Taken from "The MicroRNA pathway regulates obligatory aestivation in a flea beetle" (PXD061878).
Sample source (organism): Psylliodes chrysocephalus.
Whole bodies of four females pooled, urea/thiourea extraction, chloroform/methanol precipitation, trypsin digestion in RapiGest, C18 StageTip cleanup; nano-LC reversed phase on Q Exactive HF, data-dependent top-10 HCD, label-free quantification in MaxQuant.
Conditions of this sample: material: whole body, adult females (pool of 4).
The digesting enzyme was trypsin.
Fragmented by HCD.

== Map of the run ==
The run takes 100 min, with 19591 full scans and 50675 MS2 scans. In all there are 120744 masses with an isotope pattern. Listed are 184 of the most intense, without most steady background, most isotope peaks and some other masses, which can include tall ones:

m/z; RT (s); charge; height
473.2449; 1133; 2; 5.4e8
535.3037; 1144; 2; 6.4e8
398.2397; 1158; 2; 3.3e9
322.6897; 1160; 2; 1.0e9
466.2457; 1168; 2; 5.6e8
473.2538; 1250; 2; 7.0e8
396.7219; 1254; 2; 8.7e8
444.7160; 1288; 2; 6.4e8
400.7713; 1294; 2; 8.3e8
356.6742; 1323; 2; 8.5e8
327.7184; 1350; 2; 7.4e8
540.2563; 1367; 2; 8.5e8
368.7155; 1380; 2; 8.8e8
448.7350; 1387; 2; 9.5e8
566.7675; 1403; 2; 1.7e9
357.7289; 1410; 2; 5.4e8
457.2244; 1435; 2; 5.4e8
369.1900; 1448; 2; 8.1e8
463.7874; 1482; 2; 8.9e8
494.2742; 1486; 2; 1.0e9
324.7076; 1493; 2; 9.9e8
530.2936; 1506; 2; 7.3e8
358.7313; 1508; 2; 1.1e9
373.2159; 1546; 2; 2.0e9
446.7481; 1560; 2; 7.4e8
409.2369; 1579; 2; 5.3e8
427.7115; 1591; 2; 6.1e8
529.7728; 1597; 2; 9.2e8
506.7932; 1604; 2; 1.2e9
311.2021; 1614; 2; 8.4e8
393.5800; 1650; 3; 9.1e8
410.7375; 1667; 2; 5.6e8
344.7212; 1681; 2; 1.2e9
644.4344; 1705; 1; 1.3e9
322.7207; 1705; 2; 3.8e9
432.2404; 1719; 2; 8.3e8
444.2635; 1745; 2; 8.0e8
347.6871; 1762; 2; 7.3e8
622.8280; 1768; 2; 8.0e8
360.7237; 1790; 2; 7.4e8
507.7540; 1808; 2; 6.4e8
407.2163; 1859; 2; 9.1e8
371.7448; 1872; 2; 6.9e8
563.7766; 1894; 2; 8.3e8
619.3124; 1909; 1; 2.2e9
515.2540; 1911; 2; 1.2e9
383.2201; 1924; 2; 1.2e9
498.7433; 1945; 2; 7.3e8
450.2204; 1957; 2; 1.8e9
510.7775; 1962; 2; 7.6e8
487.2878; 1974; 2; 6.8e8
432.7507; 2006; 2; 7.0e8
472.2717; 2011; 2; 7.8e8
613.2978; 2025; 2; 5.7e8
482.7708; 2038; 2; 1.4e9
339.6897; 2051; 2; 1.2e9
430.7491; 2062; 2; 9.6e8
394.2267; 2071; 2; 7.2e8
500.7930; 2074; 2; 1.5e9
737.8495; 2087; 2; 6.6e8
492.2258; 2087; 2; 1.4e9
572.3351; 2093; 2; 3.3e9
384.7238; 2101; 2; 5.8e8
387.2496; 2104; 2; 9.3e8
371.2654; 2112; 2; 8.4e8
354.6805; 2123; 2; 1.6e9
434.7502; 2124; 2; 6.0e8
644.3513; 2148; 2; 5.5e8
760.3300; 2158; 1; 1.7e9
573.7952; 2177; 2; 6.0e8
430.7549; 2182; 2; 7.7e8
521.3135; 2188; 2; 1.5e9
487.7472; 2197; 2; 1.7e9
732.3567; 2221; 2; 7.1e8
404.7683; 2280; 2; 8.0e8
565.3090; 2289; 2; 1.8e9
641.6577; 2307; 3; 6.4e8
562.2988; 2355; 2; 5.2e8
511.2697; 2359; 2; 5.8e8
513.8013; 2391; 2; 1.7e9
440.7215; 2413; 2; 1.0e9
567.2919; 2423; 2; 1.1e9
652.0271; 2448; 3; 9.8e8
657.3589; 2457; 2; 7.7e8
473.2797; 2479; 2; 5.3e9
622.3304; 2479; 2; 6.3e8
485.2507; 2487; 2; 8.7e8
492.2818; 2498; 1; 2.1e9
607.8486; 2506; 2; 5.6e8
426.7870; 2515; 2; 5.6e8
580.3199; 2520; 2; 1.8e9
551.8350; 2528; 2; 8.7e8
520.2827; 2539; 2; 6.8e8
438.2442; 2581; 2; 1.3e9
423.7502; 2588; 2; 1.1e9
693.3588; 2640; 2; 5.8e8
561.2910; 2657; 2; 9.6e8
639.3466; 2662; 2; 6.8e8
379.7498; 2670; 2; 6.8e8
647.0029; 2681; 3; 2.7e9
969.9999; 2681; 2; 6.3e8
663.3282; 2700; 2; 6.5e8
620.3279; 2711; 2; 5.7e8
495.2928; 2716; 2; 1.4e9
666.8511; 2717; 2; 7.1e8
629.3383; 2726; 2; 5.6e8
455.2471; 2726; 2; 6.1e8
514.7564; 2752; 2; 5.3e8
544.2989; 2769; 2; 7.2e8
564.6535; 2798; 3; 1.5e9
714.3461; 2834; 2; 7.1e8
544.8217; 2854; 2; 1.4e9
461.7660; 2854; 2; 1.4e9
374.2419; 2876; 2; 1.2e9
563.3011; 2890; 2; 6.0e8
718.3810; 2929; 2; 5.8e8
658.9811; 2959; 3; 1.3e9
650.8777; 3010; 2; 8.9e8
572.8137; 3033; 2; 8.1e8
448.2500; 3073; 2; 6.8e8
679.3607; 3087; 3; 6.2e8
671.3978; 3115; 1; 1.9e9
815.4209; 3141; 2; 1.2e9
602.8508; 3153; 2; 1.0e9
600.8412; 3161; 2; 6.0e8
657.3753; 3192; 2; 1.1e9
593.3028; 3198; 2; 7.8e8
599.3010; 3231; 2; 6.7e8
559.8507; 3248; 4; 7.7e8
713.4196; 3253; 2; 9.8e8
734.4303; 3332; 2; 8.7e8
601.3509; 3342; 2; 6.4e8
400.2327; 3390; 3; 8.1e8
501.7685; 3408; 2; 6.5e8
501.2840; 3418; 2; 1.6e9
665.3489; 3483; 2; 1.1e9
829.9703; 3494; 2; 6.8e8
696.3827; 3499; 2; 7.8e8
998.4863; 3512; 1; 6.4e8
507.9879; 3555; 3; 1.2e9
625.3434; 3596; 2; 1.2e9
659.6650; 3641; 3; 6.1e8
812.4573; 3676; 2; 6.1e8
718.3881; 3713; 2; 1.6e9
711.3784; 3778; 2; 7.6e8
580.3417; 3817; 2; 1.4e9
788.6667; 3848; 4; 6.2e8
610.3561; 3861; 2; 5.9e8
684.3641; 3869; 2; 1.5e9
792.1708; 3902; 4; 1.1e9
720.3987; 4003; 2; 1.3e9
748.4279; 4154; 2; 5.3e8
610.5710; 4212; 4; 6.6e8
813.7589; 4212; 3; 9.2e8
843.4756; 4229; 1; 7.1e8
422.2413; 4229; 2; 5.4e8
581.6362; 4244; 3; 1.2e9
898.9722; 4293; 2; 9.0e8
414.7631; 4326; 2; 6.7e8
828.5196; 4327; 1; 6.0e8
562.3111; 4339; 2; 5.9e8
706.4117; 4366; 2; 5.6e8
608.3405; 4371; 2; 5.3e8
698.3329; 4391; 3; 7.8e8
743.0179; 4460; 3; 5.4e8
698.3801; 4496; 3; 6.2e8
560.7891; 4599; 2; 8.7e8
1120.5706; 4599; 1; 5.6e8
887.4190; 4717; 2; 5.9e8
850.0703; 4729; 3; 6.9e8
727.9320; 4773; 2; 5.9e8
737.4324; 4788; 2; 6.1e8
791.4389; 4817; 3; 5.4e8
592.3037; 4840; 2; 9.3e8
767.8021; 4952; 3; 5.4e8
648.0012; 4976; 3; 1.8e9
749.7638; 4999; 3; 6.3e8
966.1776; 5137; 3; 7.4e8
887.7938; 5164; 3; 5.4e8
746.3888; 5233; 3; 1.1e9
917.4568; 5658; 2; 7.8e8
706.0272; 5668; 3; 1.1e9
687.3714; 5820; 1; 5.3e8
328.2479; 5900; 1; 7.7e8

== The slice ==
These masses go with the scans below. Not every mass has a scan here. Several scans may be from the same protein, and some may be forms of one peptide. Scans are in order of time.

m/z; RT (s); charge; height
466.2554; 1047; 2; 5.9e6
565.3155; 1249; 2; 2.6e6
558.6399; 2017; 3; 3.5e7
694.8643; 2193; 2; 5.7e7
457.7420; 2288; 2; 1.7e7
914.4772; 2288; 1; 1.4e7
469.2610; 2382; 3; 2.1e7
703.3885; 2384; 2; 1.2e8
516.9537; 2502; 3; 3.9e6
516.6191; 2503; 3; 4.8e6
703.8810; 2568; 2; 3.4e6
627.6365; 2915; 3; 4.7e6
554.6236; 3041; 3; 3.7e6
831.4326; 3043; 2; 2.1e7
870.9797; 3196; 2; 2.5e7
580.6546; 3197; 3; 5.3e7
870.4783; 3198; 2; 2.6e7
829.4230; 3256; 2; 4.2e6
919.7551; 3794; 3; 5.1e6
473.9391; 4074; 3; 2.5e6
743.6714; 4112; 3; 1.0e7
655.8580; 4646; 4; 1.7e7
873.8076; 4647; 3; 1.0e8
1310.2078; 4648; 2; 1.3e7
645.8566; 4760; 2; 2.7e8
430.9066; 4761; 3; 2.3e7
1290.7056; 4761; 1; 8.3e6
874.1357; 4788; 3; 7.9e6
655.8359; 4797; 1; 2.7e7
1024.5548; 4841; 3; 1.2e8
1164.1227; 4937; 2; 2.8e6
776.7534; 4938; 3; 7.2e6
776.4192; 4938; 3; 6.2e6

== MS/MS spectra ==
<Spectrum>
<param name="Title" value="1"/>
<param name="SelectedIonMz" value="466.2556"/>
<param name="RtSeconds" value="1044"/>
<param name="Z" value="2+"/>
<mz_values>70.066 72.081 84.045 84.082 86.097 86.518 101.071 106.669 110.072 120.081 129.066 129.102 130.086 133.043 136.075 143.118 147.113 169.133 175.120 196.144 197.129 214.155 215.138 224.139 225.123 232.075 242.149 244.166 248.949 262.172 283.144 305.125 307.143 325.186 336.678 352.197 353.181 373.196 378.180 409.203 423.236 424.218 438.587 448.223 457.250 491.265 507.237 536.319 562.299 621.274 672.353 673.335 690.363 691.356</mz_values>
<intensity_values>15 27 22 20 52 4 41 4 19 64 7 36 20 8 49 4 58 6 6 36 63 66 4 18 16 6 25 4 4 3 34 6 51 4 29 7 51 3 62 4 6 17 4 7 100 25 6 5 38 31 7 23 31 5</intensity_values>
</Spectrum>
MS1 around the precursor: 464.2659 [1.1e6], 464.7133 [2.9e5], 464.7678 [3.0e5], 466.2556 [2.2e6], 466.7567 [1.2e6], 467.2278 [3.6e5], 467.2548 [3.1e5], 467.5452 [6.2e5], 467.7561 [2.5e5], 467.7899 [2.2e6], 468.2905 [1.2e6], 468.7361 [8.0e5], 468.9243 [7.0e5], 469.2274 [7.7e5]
Candidate sequences:
#1 QIQAIAC[Carbamidomethyl]K (secure)
Annotation:
  84.045 immonium Q-NH3
  84.082 immonium K-NH3
  86.097 immonium L/I
  101.071 a1
  129.102 y1-H2O
  130.086 y1-NH3
  133.043 immonium C(cam)
  147.113 y1
  214.155 a2
  224.139 b2-H2O
  225.123 b2-NH3
  232.075 int AC[Carbamidomethyl]
  242.149 b2
  307.143 y2
  352.197 b3-H2O
  353.181 b3-NH3
  378.180 y3
  423.236 b4-H2O
  424.218 b4-NH3
  457.250 prec-H2O++
  491.265 y4
  536.319 b5-H2O
  562.299 y5
  673.335 y6-NH3
  690.363 y6

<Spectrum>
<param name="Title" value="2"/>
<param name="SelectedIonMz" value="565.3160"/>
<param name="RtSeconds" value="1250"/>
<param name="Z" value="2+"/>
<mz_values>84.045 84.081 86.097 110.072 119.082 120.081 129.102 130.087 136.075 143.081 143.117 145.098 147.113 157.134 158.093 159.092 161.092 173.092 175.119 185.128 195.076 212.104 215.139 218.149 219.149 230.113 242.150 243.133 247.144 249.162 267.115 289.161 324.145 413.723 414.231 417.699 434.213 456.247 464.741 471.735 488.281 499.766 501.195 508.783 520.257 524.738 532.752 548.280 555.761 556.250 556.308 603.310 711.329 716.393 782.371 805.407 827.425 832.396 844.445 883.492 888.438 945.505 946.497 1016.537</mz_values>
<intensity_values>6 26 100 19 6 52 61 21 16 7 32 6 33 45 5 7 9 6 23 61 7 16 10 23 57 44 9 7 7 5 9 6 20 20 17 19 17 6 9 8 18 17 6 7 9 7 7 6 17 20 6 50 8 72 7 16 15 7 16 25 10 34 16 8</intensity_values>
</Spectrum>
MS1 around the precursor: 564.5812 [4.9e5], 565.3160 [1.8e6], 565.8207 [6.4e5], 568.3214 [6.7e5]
Candidate sequences:
#1 IATQIDGNVAK (secure)
Annotation:
  84.045 immonium Q-NH3
  84.081 immonium K-NH3
  86.097 immonium L/I
  129.102 y1-H2O
  130.087 y1-NH3
  145.098 int AT-CO
  147.113 y1
  157.134 a2
  173.092 int AT
  185.128 b2
  212.104 int TQ-H2O
  218.149 y2
  230.113 int TQ
  242.150 int QI
  413.723 y8-H2O++
  414.231 b4
  464.741 y9-NH3++
  488.281 y5
  499.766 y10-H2O++
  556.308 prec-H2O++
  603.310 y6
  716.393 y7
  827.425 y8-NH3
  844.445 y8
  945.505 y9
  1016.537 y10

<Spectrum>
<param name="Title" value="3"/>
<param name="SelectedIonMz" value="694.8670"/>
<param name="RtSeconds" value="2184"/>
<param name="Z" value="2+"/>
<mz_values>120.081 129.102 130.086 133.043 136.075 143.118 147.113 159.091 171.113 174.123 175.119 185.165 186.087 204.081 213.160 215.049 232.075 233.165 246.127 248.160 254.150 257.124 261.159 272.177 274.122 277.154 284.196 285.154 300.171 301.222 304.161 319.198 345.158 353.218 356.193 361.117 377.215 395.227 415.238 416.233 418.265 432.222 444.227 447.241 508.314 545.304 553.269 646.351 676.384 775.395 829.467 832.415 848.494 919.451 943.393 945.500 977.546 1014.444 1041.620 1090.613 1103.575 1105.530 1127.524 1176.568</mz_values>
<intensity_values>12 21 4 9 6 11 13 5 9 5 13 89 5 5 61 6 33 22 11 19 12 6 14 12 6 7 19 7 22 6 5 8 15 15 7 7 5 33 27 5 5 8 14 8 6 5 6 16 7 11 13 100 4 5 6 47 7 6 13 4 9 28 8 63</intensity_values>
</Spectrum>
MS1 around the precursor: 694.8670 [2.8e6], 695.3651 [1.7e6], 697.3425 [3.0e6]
Candidate sequences:
#1 VIAC[Carbamidomethyl]IGETLQER (secure)
Annotation:
  133.043 immonium C(cam)
  143.118 int IG-CO
  171.113 int IG
  175.119 y1
  185.165 a2
  204.081 int AC[Carbamidomethyl]-CO
  213.160 b2
  232.075 int AC[Carbamidomethyl]
  246.127 int C[Carbamidomethyl]I-CO
  274.122 int C[Carbamidomethyl]I
  284.196 b3
  304.161 y2
  345.158 int IAC[Carbamidomethyl]
  416.233 a4
  432.222 y3
  444.227 b4
  545.304 y4
  553.269 y9++
  646.351 y5
  775.395 y6
  832.415 y7
  945.500 y8
  1105.530 y9
  1176.568 y10

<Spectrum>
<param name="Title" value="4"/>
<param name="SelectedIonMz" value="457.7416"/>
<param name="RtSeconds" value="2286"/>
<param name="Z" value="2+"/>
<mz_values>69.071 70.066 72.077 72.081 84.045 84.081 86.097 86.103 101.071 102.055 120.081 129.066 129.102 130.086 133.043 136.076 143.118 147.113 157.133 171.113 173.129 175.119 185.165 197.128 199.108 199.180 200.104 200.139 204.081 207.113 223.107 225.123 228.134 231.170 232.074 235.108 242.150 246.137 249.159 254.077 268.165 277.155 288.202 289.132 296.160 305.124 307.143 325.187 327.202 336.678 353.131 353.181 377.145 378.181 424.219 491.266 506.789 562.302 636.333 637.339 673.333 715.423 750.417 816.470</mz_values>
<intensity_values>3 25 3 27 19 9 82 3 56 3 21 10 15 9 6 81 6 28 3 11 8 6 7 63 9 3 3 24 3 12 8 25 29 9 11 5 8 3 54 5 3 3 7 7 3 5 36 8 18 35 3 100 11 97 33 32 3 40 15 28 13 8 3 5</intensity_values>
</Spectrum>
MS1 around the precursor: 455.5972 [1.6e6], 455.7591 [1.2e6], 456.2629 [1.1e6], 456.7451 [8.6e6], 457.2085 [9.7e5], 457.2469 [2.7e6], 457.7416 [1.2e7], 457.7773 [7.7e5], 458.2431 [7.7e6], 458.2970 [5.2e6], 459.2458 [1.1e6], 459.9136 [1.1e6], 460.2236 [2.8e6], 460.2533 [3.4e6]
Relative to scan 1, this peptide measures about 17.03 Da lighter. The peaks in common include that scan's y1, y2, y3, y4 and y5. Shifted by that mass: scan 1's b2 to 225.123.
Candidate sequences:
#1 [Gln->pyro-Glu]-QIQAIAC[Carbamidomethyl]K (secure)
Annotation:
  84.045 a1
  84.081 immonium K-NH3
  86.097 immonium L/I
  101.071 immonium Q
  129.102 y1-H2O
  130.086 y1-NH3
  133.043 immonium C(cam)
  147.113 y1
  197.128 a2
  200.104 int QA
  204.081 int AC[Carbamidomethyl]-CO
  207.113 b2-H2O
  225.123 b2
  232.074 int AC[Carbamidomethyl]
  242.150 int IQ
  246.137 y4++
  289.132 y2-H2O
  307.143 y2
  325.187 a3
  353.181 b3
  378.181 y3
  424.219 b4
  491.266 y4
  562.302 y5
  673.333 y6-NH3

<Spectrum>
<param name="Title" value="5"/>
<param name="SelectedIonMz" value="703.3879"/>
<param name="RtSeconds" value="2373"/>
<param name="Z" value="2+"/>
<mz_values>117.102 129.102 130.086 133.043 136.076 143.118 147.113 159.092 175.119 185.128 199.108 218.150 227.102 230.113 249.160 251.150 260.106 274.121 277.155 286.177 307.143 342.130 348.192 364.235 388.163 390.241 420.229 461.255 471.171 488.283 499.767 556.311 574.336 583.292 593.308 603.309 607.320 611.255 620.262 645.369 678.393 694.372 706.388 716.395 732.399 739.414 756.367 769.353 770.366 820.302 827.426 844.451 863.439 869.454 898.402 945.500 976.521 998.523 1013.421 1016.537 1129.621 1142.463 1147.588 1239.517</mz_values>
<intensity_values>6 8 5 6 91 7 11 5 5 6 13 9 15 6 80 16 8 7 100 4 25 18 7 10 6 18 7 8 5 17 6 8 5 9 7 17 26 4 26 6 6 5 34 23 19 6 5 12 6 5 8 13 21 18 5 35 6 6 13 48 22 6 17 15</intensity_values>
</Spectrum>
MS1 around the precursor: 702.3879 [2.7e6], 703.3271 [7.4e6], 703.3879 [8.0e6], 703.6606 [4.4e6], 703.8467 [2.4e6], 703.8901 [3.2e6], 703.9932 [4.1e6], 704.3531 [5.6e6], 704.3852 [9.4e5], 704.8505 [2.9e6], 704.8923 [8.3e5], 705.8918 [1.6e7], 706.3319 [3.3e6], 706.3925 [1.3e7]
Compared with scan 2, this peptide measures about 276.14 Da heavier. Shared peaks include scan 2's y1, y2, y5, y6, y7, y8, y9 and y10.
Candidate sequences:
#1 LYIATQIDGNVAK (secure)
Annotation:
  129.102 y1-H2O
  130.086 y1-NH3
  136.076 immonium Y
  147.113 y1
  185.128 int IA
  218.150 y2
  230.113 int TQ
  249.160 a2
  277.155 b2
  286.177 int IAT
  348.192 int YIA
  390.241 b3
  488.283 y5
  499.767 y10-H2O++
  556.311 y11-H2O++
  603.309 y6
  716.395 y7
  827.426 y8-NH3
  844.451 y8
  945.500 y9
  998.523 y10-H2O
  1016.537 y10
  1129.621 y11

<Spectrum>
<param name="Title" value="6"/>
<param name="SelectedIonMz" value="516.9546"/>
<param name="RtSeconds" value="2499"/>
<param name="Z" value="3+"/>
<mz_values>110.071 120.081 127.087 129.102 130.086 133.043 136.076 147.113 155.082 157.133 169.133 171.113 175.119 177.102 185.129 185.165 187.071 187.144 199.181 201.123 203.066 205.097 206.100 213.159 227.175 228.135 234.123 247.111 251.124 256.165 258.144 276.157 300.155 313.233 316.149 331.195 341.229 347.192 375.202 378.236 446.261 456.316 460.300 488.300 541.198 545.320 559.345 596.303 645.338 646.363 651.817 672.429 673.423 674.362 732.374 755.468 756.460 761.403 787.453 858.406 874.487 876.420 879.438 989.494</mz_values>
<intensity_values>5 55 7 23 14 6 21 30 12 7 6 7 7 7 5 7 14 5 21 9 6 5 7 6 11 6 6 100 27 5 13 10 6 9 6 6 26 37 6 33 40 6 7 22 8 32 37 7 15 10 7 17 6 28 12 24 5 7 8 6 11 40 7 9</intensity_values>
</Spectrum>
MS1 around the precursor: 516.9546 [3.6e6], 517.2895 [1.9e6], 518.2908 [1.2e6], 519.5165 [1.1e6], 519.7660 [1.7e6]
Candidate sequences:
#1 RAIFGESDLLVAEK isolated at M+1 (secure)
Annotation:
  120.081 immonium F
  129.102 y1-H2O
  130.086 y1-NH3
  147.113 y1
  157.133 int AI-CO
  171.113 int VA
  177.102 int FG-CO
  185.129 int AI
  185.165 int LV-CO
  187.071 int GE
  199.181 int LL-CO
  203.066 int SD
  205.097 int FG
  213.159 int LV
  227.175 int LL
  258.144 y2-H2O
  276.157 y2
  300.155 int VAE
  313.233 a3
  316.149 int SDL
  341.229 b3
  347.192 y3
  446.261 y4
  460.300 a4
  488.300 b4
  545.320 b5
  559.345 y5
  646.363 a6
  672.429 y6
  674.362 b6
  787.453 y7
  858.406 b8-H2O
  874.487 y8
  876.420 b8

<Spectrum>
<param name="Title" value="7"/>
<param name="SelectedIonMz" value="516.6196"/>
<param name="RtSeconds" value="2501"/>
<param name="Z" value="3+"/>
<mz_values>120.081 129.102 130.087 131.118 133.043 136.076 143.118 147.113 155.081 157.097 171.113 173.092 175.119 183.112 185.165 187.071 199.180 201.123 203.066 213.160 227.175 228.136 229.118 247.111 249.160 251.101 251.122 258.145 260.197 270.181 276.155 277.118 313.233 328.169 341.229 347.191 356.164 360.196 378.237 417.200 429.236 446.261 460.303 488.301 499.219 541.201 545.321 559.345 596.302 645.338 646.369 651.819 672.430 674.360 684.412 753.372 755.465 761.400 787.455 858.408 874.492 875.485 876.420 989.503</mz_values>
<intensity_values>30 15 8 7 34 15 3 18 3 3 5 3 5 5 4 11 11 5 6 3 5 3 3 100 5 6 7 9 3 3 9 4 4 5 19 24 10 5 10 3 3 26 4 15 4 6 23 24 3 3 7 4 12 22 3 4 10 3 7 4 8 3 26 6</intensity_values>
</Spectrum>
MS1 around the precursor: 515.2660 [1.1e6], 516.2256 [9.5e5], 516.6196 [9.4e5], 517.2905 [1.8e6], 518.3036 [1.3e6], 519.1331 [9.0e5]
Candidate sequences:
#1 RAIFGESDLLVAEK (secure)
Annotation:
  120.081 immonium F
  129.102 y1-H2O
  130.087 y1-NH3
  143.118 int VA-CO
  147.113 y1
  171.113 int VA
  185.165 int LV-CO
  187.071 int GE
  199.180 int LL-CO
  201.123 int DL-CO
  203.066 int SD
  213.160 int LV
  227.175 int LL
  229.118 int DL
  258.145 y2-H2O
  276.155 y2
  313.233 a3
  341.229 b3
  347.191 y3
  429.236 y4-NH3
  446.261 y4
  460.303 a4
  488.301 b4
  545.321 b5
  559.345 y5
  646.369 a6
  672.430 y6
  674.360 b6
  761.400 b7
  787.455 y7
  858.408 b8-H2O
  874.492 y8
  876.420 b8
  989.503 b9

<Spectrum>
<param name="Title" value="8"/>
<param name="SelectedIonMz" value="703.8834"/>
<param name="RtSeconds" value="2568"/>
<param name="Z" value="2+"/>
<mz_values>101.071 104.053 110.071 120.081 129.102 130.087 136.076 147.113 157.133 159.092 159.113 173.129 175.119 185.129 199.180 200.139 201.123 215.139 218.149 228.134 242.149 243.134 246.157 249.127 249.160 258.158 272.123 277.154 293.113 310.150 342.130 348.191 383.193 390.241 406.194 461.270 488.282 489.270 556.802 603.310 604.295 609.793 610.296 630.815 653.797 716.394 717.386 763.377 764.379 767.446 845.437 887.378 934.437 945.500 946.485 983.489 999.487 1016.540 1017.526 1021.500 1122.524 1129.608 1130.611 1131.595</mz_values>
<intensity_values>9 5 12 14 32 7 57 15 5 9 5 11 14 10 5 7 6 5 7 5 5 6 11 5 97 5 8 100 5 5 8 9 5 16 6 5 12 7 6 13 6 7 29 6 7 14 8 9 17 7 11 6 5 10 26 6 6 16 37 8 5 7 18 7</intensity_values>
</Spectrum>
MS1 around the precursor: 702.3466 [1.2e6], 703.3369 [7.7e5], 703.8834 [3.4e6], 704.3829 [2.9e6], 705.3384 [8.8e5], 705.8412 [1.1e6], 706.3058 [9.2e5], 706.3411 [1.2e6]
Relative to scan 5, this peptide measures about 0.99 Da heavier. The peaks in common include that scan's b2, b3, y1, y2, y5, y6 and y7. Moved by the same mass: scan 5's y8 to 845.437, y9 to 946.485, y10 to 1017.526, y11 to 1130.611.
Candidate sequences:
#1 LYIATQ[Deamidated]IDGNVAK (secure)
Annotation:
  129.102 y1-H2O
  130.087 y1-NH3
  136.076 immonium Y
  147.113 y1
  157.133 int IA-CO
  185.129 int IA
  200.139 y2-H2O
  201.123 y2-NH3
  215.139 int Q[Deamidated]I-CO
  218.149 y2
  243.134 int Q[Deamidated]I
  249.160 a2
  277.154 b2
  348.191 int YIA
  390.241 b3
  461.270 b4
  488.282 y5
  556.802 y11-H2O++
  603.310 y6
  716.394 y7
  845.437 y8
  946.485 y9
  1017.526 y10
  1130.611 y11

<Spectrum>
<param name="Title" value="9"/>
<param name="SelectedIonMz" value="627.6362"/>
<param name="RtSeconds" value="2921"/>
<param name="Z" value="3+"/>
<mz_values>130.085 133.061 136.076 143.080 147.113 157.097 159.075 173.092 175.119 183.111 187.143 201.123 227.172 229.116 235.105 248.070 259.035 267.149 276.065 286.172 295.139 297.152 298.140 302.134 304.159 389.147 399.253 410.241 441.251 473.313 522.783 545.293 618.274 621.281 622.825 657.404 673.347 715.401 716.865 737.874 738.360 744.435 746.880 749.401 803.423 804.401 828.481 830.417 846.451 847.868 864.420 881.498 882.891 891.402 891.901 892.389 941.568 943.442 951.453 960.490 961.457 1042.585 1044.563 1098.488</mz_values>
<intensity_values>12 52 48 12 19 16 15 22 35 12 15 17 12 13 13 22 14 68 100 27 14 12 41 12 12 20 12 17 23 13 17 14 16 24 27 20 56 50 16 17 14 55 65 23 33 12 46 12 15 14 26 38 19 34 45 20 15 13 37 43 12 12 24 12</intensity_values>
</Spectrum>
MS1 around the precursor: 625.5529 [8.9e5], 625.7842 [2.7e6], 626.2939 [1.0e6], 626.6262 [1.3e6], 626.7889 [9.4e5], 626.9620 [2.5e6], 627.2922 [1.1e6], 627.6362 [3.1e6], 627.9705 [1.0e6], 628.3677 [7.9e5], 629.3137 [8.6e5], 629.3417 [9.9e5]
Candidate sequences:
#1 DC[Carbamidomethyl]LFTAEYHSGQLALR (secure)
Annotation:
  136.076 immonium Y
  175.119 y1
  248.070 a2
  276.065 b2
  302.134 int TAE
  389.147 b3
  441.251 y8++
  522.783 y9++
  622.825 y11++
  657.404 y6
  673.347 y12++
  737.874 y13-H2O++
  738.360 y13-NH3++
  744.435 y7
  746.880 y13++
  803.423 y14++
  881.498 y8
  1044.563 y9

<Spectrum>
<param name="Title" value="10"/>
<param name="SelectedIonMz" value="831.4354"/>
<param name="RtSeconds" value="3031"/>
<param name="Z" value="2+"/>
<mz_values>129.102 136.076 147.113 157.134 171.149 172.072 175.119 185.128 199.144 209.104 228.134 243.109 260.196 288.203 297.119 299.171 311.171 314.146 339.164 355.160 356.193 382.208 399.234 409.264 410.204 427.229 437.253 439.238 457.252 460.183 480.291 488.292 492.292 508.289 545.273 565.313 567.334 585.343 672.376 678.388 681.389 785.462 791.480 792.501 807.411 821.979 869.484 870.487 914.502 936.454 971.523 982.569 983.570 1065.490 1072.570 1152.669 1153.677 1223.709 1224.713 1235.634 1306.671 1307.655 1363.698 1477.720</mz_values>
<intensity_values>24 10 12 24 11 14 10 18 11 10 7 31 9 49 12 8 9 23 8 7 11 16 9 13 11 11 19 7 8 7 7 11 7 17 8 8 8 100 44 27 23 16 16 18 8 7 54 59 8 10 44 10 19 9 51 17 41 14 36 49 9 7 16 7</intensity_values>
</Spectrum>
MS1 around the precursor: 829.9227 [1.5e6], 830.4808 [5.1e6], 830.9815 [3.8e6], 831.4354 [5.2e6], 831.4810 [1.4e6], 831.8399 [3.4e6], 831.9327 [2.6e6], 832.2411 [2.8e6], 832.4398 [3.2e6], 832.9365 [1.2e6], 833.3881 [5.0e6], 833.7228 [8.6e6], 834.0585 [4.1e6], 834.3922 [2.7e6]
Candidate sequences:
#1 ALNGAYTGEISPPMLK (secure)
Annotation:
  129.102 y1-H2O
  136.076 immonium Y
  147.113 y1
  157.134 a2
  185.128 b2
  243.109 int NGA
  260.196 y2
  299.171 b3
  339.164 b4-NH3
  356.193 b4
  399.234 a5
  410.204 b5-NH3
  427.229 b5
  439.238 int PPML
  488.292 y4
  585.343 y5
  672.376 y6
  785.462 y7
  914.502 y8
  971.523 y9
  1072.570 y10
  1235.634 y11
  1306.671 y12
  1363.698 y13
Another precursor seems to contribute: VSLHAGLIPGQIADLR/2 at m/z 830.48, with y1 175.119, y2 288.203, b4 437.253, b5 508.289, b6 565.313, b8 791.480, y8 869.484, y9 982.569, y11 1152.669, y12 1223.709

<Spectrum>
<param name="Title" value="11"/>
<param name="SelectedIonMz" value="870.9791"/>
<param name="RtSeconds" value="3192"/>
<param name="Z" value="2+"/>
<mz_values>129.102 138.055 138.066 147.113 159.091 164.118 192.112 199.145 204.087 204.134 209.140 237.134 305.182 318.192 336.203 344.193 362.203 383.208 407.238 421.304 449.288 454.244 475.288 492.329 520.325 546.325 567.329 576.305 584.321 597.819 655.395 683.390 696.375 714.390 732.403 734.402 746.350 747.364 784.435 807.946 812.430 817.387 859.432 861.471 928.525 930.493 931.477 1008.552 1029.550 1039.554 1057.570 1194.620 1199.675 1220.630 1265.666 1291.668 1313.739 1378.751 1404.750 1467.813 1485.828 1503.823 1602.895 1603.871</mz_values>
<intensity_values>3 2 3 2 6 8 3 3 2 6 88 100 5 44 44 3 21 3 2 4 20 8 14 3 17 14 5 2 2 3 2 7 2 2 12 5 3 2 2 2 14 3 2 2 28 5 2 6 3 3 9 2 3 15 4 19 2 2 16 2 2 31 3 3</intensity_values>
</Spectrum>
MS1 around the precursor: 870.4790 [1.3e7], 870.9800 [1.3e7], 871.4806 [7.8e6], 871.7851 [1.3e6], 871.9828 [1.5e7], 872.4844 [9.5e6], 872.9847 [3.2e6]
Candidate sequences:
#1 HVVIAYEPVWAIGTGK isolated at M+1 (secure)
Annotation:
  129.102 y1-H2O
  147.113 y1
  159.091 immonium W
  199.145 int VV
  204.134 y2
  209.140 a2
  237.134 b2
  305.182 y3
  318.192 b3-H2O
  336.203 b3
  344.193 y4-H2O
  362.203 y4
  383.208 int PVW
  407.238 y8-H2O++
  449.288 b4
  454.244 int PVWA
  475.288 y5
  492.329 a5
  520.325 b5
  546.325 y6
  567.329 int PVWAI
  597.819 b10++
  655.395 a6
  683.390 b6
  714.390 y7-H2O
  732.403 y7
  784.435 a7
  812.430 b7
  861.471 prec-H2O++
  928.525 y9
  1008.552 b9
  1039.554 y10-H2O
  1057.570 y10
  1194.620 b10
  1220.630 y11
  1265.666 b11
  1291.668 y12
  1378.751 b12
  1404.750 y13
  1503.823 y14
  1602.895 y15

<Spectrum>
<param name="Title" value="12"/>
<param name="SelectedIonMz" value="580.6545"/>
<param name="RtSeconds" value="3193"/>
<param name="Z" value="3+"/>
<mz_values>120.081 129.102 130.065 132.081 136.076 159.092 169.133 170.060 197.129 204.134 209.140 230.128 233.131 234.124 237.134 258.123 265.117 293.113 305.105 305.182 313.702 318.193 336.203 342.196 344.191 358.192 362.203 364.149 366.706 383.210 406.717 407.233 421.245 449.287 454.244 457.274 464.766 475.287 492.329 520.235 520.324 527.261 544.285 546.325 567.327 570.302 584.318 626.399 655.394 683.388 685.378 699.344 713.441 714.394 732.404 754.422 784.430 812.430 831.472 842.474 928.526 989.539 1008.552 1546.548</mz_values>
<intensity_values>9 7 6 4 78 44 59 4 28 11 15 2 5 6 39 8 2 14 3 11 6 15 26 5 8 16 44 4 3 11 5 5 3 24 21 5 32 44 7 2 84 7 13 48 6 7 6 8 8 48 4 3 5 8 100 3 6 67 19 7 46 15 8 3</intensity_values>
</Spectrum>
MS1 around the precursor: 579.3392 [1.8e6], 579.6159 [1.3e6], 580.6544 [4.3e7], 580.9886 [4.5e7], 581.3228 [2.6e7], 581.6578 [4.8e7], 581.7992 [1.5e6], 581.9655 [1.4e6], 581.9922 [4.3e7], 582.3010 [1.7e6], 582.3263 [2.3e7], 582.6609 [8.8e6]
Candidate sequences:
#1 HVVIAYEPVWAIGTGK (secure)
Annotation:
  129.102 y1-H2O
  136.076 immonium Y
  159.092 immonium W
  169.133 int PV-CO
  197.129 int PV
  204.134 y2
  209.140 a2
  230.128 int WA-CO
  237.134 b2
  258.123 int WA
  265.117 int YE-CO
  293.113 int YE
  305.182 y3
  318.193 b3-H2O
  336.203 b3
  342.196 b6++
  344.191 y4-H2O
  358.192 y7-NH3++
  362.203 y4
  364.149 int AYE
  366.706 y7++
  383.210 int PVW
  406.717 b7++
  407.233 y8-H2O++
  449.287 b4
  454.244 int PVWA
  457.274 y5-H2O
  464.766 y9++
  475.287 y5
  492.329 a5
  520.324 b5
  546.325 y6
  567.327 int PVWAI
  655.394 a6
  683.388 b6
  714.394 y7-H2O
  732.404 y7
  784.430 a7
  812.430 b7
  831.472 y8
  928.526 y9
  1008.552 b9

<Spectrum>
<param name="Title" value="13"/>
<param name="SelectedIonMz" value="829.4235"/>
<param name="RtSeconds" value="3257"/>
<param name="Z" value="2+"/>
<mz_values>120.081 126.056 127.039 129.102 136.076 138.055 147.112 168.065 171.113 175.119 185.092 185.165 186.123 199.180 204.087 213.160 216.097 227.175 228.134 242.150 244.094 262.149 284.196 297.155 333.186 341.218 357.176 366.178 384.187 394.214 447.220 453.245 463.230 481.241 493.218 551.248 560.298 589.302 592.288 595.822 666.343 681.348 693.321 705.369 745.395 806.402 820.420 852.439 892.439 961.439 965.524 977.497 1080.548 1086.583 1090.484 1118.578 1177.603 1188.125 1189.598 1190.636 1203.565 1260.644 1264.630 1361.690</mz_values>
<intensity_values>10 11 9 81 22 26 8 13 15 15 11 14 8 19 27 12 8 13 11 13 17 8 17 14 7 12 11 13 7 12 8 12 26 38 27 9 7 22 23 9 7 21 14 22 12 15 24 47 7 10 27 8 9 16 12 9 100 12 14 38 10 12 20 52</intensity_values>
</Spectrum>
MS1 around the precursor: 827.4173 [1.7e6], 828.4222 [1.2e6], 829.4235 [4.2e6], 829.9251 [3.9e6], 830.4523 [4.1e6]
Candidate sequences:
#1 [Gln->pyro-Glu]-QGKPSPDIFLVC[Carbamidomethyl]ASR (secure)
Annotation:
  120.081 immonium F
  175.119 y1
  185.092 int PS
  185.165 int LV-CO
  186.123 int GK
  213.160 int LV
  262.149 y2
  297.155 b3
  333.186 y3
  453.245 a5
  463.230 b5-H2O
  481.241 b5
  493.218 y4
  589.302 y10++
  592.288 y5
  681.348 y12++
  693.321 b7
  705.369 y6
  745.395 y13++
  806.402 b8
  820.420 prec-H2O++
  852.439 y7
  965.524 y8
  1080.548 y9
  1177.603 y10
  1264.630 y11
  1361.690 y12

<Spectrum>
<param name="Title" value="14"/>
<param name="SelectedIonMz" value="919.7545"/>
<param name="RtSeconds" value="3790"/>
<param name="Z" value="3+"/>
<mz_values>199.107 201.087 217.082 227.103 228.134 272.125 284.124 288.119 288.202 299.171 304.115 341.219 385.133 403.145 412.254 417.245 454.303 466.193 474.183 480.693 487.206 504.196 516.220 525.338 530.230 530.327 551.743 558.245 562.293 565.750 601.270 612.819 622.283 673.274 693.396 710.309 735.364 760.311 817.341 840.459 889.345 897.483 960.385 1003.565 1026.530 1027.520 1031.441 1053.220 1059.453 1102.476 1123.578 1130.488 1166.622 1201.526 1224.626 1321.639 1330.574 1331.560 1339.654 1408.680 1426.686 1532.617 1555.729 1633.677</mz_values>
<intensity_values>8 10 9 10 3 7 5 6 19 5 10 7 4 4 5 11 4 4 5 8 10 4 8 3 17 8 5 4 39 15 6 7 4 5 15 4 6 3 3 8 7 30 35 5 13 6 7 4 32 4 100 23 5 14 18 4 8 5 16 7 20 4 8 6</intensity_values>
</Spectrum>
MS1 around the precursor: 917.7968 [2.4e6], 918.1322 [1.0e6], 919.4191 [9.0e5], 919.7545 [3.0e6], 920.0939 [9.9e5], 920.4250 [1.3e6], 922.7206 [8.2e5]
Candidate sequences:
#1 YWHADSEAVAAESDTPEGFYLELR isolated at M+1 (secure)
Annotation:
  199.107 int TP
  201.087 int EA
  217.082 int SE
  227.103 int PE
  272.125 int AAE
  284.124 int PEG
  288.119 int SEA
  288.202 y2
  304.115 int SDT
  403.145 int ADSE
  417.245 y3
  480.693 b8++
  487.206 b3
  530.230 b9++
  530.327 y4
  558.245 b4
  562.293 y9++
  565.750 b10++
  601.270 b11++
  612.819 y10++
  673.274 b5
  693.396 y5
  760.311 b6
  817.341 b15++
  840.459 y6
  889.345 b7
  897.483 y7
  960.385 b8
  1026.530 y8
  1059.453 b9
  1123.578 y9
  1130.488 b10
  1201.526 b11
  1224.626 y10
  1321.639 y11-H2O
  1330.574 b12
  1339.654 y11
  1408.680 y12-H2O
  1426.686 y12
  1532.617 b14
  1555.729 y13
  1633.677 b15

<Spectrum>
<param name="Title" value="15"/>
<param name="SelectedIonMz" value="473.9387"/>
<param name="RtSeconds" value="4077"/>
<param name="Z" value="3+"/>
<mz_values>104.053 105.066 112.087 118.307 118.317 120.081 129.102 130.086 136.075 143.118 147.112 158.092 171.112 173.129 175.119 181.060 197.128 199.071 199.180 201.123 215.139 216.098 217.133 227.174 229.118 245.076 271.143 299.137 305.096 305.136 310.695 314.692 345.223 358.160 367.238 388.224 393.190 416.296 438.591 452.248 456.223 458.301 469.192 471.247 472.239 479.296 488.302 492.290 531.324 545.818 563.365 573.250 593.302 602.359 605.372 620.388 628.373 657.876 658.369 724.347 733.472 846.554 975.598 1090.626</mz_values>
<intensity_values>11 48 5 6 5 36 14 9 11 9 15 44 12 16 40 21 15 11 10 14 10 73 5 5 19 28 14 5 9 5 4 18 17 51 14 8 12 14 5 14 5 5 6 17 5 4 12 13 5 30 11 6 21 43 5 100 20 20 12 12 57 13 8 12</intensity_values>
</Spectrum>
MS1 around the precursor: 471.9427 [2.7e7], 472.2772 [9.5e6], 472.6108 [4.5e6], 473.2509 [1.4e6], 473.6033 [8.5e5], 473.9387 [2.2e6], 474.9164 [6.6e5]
Candidate sequences:
#1 SQIDEILGFLRK isolated at M+1 (secure)
Annotation:
  112.087 immonium R-NH3
  120.081 immonium F
  129.102 y1-H2O
  130.086 y1-NH3
  143.118 int LG-CO
  147.112 y1
  171.112 int LG
  199.071 b2-NH3
  199.180 int IL-CO
  201.123 int ID-CO
  216.098 b2
  227.174 int IL
  229.118 int ID
  245.076 int DE
  310.695 y5++
  358.160 int IDE
  367.238 y6++
  416.296 y3
  471.247 int IDEI
  479.296 y8-H2O++
  488.302 y8++
  545.818 y9++
  563.365 y4
  573.250 b5
  602.359 y10++
  620.388 y5
  657.876 y11-NH3++
  733.472 y6
  846.554 y7
  975.598 y8
  1090.626 y9

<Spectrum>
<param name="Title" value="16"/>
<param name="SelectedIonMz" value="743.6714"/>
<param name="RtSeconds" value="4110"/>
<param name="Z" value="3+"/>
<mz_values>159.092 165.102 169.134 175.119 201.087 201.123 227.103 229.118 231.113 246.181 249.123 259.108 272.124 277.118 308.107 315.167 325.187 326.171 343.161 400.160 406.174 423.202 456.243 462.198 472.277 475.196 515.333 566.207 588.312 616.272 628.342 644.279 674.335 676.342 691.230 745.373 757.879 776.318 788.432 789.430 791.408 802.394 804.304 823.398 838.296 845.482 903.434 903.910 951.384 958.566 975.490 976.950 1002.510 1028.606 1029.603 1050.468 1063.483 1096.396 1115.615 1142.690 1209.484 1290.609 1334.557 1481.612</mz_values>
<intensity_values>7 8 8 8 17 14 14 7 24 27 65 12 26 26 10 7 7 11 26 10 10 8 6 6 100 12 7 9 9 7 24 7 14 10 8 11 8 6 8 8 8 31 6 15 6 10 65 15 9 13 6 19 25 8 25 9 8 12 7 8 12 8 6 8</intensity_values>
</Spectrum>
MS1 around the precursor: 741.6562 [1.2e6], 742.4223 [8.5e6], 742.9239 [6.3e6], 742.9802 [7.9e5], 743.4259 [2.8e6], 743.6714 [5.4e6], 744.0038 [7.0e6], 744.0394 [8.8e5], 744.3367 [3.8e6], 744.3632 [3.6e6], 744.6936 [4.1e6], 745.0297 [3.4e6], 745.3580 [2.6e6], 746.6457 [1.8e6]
Candidate sequences:
#1 EFFC[Carbamidomethyl]MFDHIVTGASDPEVK (secure)
Annotation:
  201.123 int VT
  227.103 int PE
  229.118 int EV
  246.181 y2
  249.123 a2
  259.108 b2-H2O
  277.118 b2
  308.107 int FC[Carbamidomethyl]
  326.171 int PEV
  400.160 int FDH
  406.174 b3-H2O
  472.277 y4
  566.207 b4-H2O
  674.335 y6
  745.373 y7
  757.879 y14++
  802.394 y8
  823.398 y15++
  903.434 y9
  976.950 y17++
  1002.510 y10
  1096.396 b8-H2O
  1209.484 b9-H2O
Another precursor seems to contribute: AEAAIAIEVGEALVK/2 at m/z 742.42, with b2 201.087, b3 272.124, b4 343.161, b5 456.243, y10 1028.606

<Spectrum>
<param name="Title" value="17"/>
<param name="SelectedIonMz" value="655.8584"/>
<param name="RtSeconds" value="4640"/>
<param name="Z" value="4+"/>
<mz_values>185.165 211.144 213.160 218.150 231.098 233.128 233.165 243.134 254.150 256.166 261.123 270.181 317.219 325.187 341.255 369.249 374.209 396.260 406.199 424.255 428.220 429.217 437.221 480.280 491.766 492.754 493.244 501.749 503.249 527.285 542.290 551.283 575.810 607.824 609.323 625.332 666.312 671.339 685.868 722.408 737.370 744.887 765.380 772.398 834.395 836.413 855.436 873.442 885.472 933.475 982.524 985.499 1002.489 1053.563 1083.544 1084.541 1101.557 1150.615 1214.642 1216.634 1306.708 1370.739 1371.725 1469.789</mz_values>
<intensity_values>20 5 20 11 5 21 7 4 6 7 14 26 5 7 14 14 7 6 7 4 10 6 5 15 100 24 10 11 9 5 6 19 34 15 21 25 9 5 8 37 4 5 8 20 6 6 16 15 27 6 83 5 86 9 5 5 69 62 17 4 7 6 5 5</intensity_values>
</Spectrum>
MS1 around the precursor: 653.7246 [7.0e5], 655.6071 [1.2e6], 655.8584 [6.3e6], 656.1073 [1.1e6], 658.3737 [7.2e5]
Candidate sequences:
#1 KGPINDFTEVIVGVPAPYLEYVAK isolated at M+1 (secure)
Annotation:
  185.165 int VI-CO
  211.144 int PI
  213.160 int VI
  218.150 y2
  231.098 int TE
  233.128 int PY-CO
  243.134 int LE
  254.150 int GVP
  256.166 int VGV
  261.123 int PY
  270.181 int IVG
  317.219 y3
  325.187 int PIN
  369.249 int VIVG
  374.209 int PYL
  396.260 b4
  406.199 int YLE
  428.220 b8-H2O++
  480.280 y4
  491.766 y8++
  501.749 b9++
  503.249 int PYLE
  527.285 y9++
  551.283 b10++
  575.810 y10++
  607.824 b11++
  609.323 y5
  625.332 b6
  666.312 int PYLEY
  671.339 int PAPYLE
  685.868 b13++
  722.408 y6
  765.380 int PYLEYV
  772.398 b7
  855.436 b8-H2O
  873.442 b8
  885.472 y7
  982.524 y8
  1002.489 b9
  1053.563 y9
  1083.544 b10-H2O
  1084.541 b10-H2O isotope
  1101.557 b10
  1150.615 y10
  1214.642 b11
  1306.708 y12
  1370.739 b13
  1469.789 b14

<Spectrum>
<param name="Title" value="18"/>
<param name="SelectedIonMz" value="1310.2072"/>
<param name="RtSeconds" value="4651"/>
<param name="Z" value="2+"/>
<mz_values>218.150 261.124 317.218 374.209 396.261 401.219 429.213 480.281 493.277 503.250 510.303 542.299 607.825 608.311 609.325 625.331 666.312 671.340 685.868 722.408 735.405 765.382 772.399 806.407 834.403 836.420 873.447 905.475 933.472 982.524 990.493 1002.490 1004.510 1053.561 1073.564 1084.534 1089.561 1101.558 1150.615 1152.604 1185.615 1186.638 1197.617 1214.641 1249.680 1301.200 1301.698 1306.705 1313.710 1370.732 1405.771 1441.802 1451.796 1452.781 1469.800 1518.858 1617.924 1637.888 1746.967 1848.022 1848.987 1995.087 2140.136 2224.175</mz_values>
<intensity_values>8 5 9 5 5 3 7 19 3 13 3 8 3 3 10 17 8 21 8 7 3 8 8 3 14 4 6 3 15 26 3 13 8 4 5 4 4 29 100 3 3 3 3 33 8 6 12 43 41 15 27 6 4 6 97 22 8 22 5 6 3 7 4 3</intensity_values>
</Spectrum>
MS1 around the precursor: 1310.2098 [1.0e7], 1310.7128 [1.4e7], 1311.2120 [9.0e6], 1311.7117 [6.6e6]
Candidate sequences:
#1 KGPINDFTEVIVGVPAPYLEYVAK (secure)
Annotation:
  218.150 y2
  261.124 int PY
  317.218 y3
  374.209 int PYL
  396.261 b4
  429.213 int PAPY
  480.281 y4
  493.277 b5-NH3
  503.250 int PYLE
  510.303 b5
  542.299 int PAPYL
  609.325 y5
  625.331 b6
  666.312 int PYLEY
  671.340 int PAPYLE
  685.868 b13++
  722.408 y6
  735.405 b14++
  765.382 int PYLEYV
  772.399 b7
  873.447 b8
  982.524 y8
  1002.490 b9
  1053.561 y9
  1073.564 a10
  1084.534 b10-NH3
  1101.558 b10
  1150.615 y10
  1197.617 b11-NH3
  1214.641 b11
  1249.680 y11
  1301.200 prec-H2O++
  1301.698 prec-NH3++
  1306.705 y12
  1313.710 b12
  1370.732 b13
  1405.771 y13
  1441.802 a14
  1451.796 b14-H2O
  1452.781 b14-NH3
  1469.800 b14
  1518.858 y14
  1617.924 y15
  1637.888 b16
  1746.967 y16
  1848.022 y17
  1995.087 y18
  2140.136 b20

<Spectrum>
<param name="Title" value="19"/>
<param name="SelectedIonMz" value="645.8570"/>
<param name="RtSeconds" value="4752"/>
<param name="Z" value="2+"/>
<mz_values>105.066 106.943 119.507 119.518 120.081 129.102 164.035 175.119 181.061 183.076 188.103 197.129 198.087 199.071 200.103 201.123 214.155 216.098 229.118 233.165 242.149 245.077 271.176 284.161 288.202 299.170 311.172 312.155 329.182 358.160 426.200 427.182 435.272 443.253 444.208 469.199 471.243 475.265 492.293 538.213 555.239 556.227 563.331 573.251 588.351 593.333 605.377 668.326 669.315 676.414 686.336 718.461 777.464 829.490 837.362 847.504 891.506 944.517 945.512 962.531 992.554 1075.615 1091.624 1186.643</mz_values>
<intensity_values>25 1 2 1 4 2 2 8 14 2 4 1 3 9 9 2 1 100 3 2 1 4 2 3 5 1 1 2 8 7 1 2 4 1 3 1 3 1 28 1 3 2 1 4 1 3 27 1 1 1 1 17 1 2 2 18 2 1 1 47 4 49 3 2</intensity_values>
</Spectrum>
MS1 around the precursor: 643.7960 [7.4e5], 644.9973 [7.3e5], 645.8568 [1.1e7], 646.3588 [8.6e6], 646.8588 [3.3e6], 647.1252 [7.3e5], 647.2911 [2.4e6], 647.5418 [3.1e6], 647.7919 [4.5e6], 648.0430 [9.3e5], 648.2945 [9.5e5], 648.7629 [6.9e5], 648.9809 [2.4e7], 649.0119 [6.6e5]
Candidate sequences:
#1 SQIDEILGFLR (secure)
Annotation:
  120.081 immonium F
  175.119 y1
  188.103 a2
  198.087 b2-H2O
  199.071 b2-NH3
  201.123 int ID-CO
  214.155 int QI-CO
  216.098 b2
  229.118 int ID
  242.149 int QI
  245.077 int DE
  271.176 y2-NH3
  288.202 y2
  311.172 b3-H2O
  312.155 b3-NH3
  329.182 b3
  358.160 int IDE
  426.200 b4-H2O
  427.182 b4-NH3
  435.272 y3
  444.208 b4
  471.243 int IDEI
  475.265 y4-NH3
  492.293 y4
  555.239 b5-H2O
  556.227 b5-NH3
  573.251 b5
  588.351 y5-NH3
  593.333 y10-H2O++
  605.377 y5
  668.326 b6-H2O
  669.315 b6-NH3
  686.336 b6
  718.461 y6
  829.490 y7-H2O
  847.504 y7
  944.517 y8-H2O
  945.512 y8-NH3
  962.531 y8
  1075.615 y9
  1186.643 y10-NH3

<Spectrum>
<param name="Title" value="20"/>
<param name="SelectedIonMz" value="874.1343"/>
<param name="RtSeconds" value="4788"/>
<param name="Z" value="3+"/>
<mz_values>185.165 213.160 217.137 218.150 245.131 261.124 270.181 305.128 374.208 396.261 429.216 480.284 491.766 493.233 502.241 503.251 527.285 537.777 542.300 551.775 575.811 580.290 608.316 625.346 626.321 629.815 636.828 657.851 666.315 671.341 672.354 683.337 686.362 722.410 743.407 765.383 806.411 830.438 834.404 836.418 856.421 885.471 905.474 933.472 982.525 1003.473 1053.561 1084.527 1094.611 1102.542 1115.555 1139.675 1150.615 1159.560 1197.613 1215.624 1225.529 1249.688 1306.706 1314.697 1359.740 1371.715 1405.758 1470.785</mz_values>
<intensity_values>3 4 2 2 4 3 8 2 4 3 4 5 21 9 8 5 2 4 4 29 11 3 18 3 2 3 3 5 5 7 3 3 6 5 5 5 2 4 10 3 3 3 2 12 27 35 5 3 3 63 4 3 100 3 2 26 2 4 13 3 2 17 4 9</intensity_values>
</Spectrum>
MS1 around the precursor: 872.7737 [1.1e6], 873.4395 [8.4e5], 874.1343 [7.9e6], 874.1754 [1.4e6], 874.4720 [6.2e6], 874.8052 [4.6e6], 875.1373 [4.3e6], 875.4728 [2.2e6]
Against scan 18, the neutral mass is about 0.98 Da heavier. Shared peaks include scan 18's y2, y4, y6, y8, y9, y10, y11 and y12. Moved by the same mass: scan 18's b6 to 626.321, b9 to 1003.473, b10 to 1102.542, b11 to 1215.624, b12 to 1314.697.
Candidate sequences:
#1 KGPIN[Deamidated]DFTEVIVGVPAPYLEYVAK (probable)
Annotation:
  185.165 int VI-CO
  213.160 int VI
  218.150 y2
  261.124 int PY
  270.181 int IVG
  374.208 int PYL
  396.261 b4
  429.216 int PAPY
  480.284 y4
  491.766 y8++
  493.233 b9-H2O++
  502.241 b9++
  503.251 int PYLE
  527.285 y9++
  542.300 int PAPYL
  551.775 b10++
  575.811 y10++
  608.316 b11++
  625.346 y11++
  626.321 b6
  657.851 b12++
  666.315 int PYLEY
  671.341 int PAPYLE
  686.362 b13++
  722.410 y6
  765.383 int PYLEYV
  856.421 b8-H2O
  885.471 y7
  982.525 y8
  1003.473 b9
  1053.561 y9
  1084.527 b10-H2O
  1102.542 b10
  1150.615 y10
  1197.613 b11-H2O
  1215.624 b11
  1249.688 y11
  1306.706 y12
  1314.697 b12
  1371.715 b13
  1470.785 b14

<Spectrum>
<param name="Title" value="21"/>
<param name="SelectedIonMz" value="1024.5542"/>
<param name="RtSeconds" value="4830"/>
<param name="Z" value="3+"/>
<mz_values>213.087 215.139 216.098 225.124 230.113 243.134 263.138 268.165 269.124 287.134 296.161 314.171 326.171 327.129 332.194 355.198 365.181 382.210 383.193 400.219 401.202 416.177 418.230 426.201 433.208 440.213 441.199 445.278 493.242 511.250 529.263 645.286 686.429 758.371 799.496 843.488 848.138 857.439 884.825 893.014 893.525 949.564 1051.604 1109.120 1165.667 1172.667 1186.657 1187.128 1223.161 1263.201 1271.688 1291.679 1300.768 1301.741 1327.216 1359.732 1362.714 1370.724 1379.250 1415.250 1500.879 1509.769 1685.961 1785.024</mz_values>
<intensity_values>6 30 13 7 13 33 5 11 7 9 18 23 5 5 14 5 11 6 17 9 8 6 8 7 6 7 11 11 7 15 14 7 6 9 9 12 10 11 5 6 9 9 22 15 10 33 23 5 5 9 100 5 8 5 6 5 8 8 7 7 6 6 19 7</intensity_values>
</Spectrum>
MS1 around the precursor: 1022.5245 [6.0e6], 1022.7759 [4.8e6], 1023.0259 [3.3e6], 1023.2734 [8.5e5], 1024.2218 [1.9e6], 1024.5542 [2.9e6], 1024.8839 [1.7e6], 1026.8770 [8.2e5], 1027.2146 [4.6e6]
Candidate sequences:
#1 ELASQPDIDGFLVGGASLKPEFIQIINAK isolated at M+1 (secure)
Annotation:
  213.087 int PD
  215.139 a2
  216.098 int SQ
  225.124 b2-H2O
  243.134 b2
  269.124 int ASQ-H2O
  287.134 int ASQ
  296.161 b3-H2O
  314.171 b3
  326.171 int PDI
  332.194 y3
  355.198 int KPE
  383.193 b4-H2O
  400.219 int LASQ
  401.202 b4
  433.208 int IDGF
  441.199 int PDID
  445.278 y4
  511.250 b5-H2O
  529.263 b5
  645.286 int PDIDGF
  686.429 y6
  799.496 y7
  843.488 y16++
  893.014 y17++
  949.564 y18++
  1051.604 y20++
  1109.120 y21++
  1165.667 y22++
  1172.667 y10
  1223.161 y23++
  1263.201 y24-NH3++
  1271.688 y24++
  1300.768 y11
  1327.216 y25-NH3++
  1370.724 y26-NH3++
  1379.250 y26++
  1500.879 y13
  1685.961 y16
  1785.024 y17

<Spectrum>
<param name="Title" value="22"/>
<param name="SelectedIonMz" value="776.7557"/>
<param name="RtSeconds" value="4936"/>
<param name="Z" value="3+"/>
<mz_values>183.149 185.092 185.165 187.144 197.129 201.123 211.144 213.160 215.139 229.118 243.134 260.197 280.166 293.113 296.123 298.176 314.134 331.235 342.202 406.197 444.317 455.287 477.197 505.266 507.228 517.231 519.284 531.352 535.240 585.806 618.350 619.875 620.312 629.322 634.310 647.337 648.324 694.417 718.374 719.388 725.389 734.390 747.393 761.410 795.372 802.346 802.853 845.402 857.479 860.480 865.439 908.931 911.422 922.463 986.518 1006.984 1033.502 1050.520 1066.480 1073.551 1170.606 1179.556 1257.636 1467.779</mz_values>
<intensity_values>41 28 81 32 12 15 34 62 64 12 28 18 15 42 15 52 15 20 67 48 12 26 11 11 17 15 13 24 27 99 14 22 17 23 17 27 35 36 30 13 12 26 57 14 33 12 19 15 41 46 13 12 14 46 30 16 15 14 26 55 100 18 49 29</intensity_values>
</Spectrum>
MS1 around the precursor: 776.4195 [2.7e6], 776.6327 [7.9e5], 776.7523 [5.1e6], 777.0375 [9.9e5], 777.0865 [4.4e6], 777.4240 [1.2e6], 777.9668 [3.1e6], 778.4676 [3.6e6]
Candidate sequences:
#1 LVEIYELPLSPSEYYSLALK isolated at M+1 (secure)
Annotation:
  183.149 int LP-CO
  185.092 int SP
  185.165 a2
  201.123 int LS
  211.144 int LP
  213.160 b2
  215.139 int EI-CO
  229.118 int VE
  243.134 int EI
  260.197 y2
  280.166 int PLS-H2O
  293.113 int YE
  296.123 int PSE-H2O
  298.176 int PLS
  314.134 int PSE
  331.235 y3
  342.202 b3
  406.197 int EIY
  444.317 y4
  455.287 b4
  477.197 int PSEY
  505.266 int VEIY
  519.284 int IYEL
  531.352 y5
  535.240 int EIYE
  585.806 y10++
  618.350 b5
  620.312 y11-H2O++
  629.322 y11++
  694.417 y6
  725.389 y13-H2O++
  734.390 y13++
  747.393 b6
  857.479 y7
  860.480 b7
  986.518 y8
  1073.551 y9
  1170.606 y10
  1257.636 y11
  1467.779 y13

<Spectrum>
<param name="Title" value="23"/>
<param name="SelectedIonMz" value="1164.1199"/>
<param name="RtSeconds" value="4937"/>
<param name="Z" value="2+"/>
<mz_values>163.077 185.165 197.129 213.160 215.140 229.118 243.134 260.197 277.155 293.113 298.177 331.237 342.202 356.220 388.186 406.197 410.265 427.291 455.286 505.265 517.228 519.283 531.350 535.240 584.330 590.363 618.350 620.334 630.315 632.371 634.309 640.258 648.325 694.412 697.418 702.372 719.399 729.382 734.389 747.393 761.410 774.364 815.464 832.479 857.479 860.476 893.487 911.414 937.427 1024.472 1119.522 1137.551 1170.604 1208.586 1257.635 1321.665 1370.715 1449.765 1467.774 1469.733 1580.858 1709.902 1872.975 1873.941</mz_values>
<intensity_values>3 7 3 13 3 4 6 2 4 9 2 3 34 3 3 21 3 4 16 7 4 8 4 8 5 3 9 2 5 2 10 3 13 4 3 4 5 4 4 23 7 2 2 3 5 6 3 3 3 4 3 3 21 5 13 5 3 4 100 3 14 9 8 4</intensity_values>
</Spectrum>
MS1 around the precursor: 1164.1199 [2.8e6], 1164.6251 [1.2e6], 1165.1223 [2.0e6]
Candidate sequences:
#1 LVEIYELPLSPSEYYSLALK (secure)
Annotation:
  185.165 a2
  213.160 b2
  215.140 int EI-CO
  229.118 int VE
  243.134 int EI
  260.197 y2
  277.155 int IY
  293.113 int YE
  298.177 int PLS
  331.237 y3
  342.202 b3
  388.186 int EIY-H2O
  406.197 int EIY
  427.291 y4-NH3
  455.286 b4
  505.265 int VEIY
  519.283 int IYEL
  531.350 y5
  535.240 int EIYE
  618.350 b5
  640.258 int PSEYY
  694.412 y6
  719.399 a6
  729.382 b6-H2O
  734.389 y13++
  747.393 b6
  832.479 a7
  857.479 y7
  860.476 b7
  1170.604 y10
  1257.635 y11
  1370.715 y12
  1449.765 y13-H2O
  1467.774 y13
  1580.858 y14
  1709.902 y15
  1872.975 y16

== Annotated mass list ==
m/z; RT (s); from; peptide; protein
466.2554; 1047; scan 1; QIQAIAC[Carbamidomethyl]K; Triosephosphate isomerase (A0A9P0GCX0)
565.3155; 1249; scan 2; IATQIDGNVAK; Triosephosphate isomerase (A0A9P0GCX0)
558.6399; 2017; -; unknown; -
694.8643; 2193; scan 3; VIAC[Carbamidomethyl]IGETLQER; Triosephosphate isomerase (A0A9P0GCX0)
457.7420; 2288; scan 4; [Gln->pyro-Glu]-QIQAIAC[Carbamidomethyl]K; Triosephosphate isomerase (A0A9P0GCX0)
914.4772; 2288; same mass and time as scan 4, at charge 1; [Gln->pyro-Glu]-QIQAIAC[Carbamidomethyl]K; Triosephosphate isomerase (A0A9P0GCX0)
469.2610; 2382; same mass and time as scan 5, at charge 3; LYIATQIDGNVAK; Triosephosphate isomerase (A0A9P0GCX0)
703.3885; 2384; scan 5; LYIATQIDGNVAK; Triosephosphate isomerase (A0A9P0GCX0)
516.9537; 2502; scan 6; RAIFGESDLLVAEK isolated at M+1; Triosephosphate isomerase (A0A9P0GCX0)
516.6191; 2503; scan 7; RAIFGESDLLVAEK; Triosephosphate isomerase (A0A9P0GCX0)
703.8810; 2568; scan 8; LYIATQ[Deamidated]IDGNVAK; Triosephosphate isomerase (A0A9P0GCX0)
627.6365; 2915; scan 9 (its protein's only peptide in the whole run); DC[Carbamidomethyl]LFTAEYHSGQLALR; Fascin-like domain-containing protein (A0A9P0CY89) (rests on one peptide)
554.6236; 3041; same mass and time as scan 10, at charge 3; ALNGAYTGEISPPMLK; Triosephosphate isomerase (A0A9P0GCX0)
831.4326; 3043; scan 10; ALNGAYTGEISPPMLK; Triosephosphate isomerase (A0A9P0GCX0)
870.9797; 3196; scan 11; HVVIAYEPVWAIGTGK isolated at M+1; Triosephosphate isomerase (A0A9P0GCX0)
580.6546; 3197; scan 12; HVVIAYEPVWAIGTGK; Triosephosphate isomerase (A0A9P0GCX0)
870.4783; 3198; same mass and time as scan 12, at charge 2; HVVIAYEPVWAIGTGK; Triosephosphate isomerase (A0A9P0GCX0)
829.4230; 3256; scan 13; [Gln->pyro-Glu]-QGKPSPDIFLVC[Carbamidomethyl]ASR; pseudouridine 5'-phosphatase (A0A9P0G553)
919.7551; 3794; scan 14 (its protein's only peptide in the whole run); YWHADSEAVAAESDTPEGFYLELR isolated at M+1; Fascin-like domain-containing protein (A0A9P0CY89) (rests on one peptide)
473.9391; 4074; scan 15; SQIDEILGFLRK isolated at M+1; Triosephosphate isomerase (A0A9P0GCX0)
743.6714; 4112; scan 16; EFFC[Carbamidomethyl]MFDHIVTGASDPEVK; pseudouridine 5'-phosphatase (A0A9P0G553)
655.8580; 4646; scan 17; KGPINDFTEVIVGVPAPYLEYVAK isolated at M+1; Triosephosphate isomerase (A0A9P0GCX0)
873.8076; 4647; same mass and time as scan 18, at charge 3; KGPINDFTEVIVGVPAPYLEYVAK; Triosephosphate isomerase (A0A9P0GCX0)
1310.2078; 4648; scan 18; KGPINDFTEVIVGVPAPYLEYVAK; Triosephosphate isomerase (A0A9P0GCX0)
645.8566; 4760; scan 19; SQIDEILGFLR; Triosephosphate isomerase (A0A9P0GCX0)
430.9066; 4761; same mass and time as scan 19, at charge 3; SQIDEILGFLR; Triosephosphate isomerase (A0A9P0GCX0)
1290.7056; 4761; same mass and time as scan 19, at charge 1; SQIDEILGFLR; Triosephosphate isomerase (A0A9P0GCX0)
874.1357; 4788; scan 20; KGPIN[Deamidated]DFTEVIVGVPAPYLEYVAK; Triosephosphate isomerase (A0A9P0GCX0)
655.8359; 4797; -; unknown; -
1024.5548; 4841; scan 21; ELASQPDIDGFLVGGASLKPEFIQIINAK isolated at M+1; Triosephosphate isomerase (A0A9P0GCX0)
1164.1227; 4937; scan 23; LVEIYELPLSPSEYYSLALK; pseudouridine 5'-phosphatase (A0A9P0G553)
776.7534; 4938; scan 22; LVEIYELPLSPSEYYSLALK isolated at M+1; pseudouridine 5'-phosphatase (A0A9P0G553)
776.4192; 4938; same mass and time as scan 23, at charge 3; LVEIYELPLSPSEYYSLALK; pseudouridine 5'-phosphatase (A0A9P0G553)

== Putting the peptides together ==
- Scans 1, 2, 3, 4, 5, 6, 7, 8, 10, 11, 12, 15, 17, 18, 19, 20 and 21: 11 peptides of Triosephosphate isomerase (PSYICH_LOCUS10982, A0A9P0GCX0). These scans cover residues 24-58, 74-89, 104-117, 128-139, 151-158, 164-179, 195-207 and 224-252 of its 253 residues.
- Scans 9 and 14: 2 peptides of Fascin-like domain-containing protein (PSYICH_LOCUS8460, A0A9P0CY89). These scans cover residues 229-244 and 455-478 of its 516 residues.
- Scans 13, 16, 22 and 23: 3 peptides of pseudouridine 5'-phosphatase (PSYICH_LOCUS3958, A0A9P0G553). These scans cover residues 64-83 and 132-165 of its 234 residues.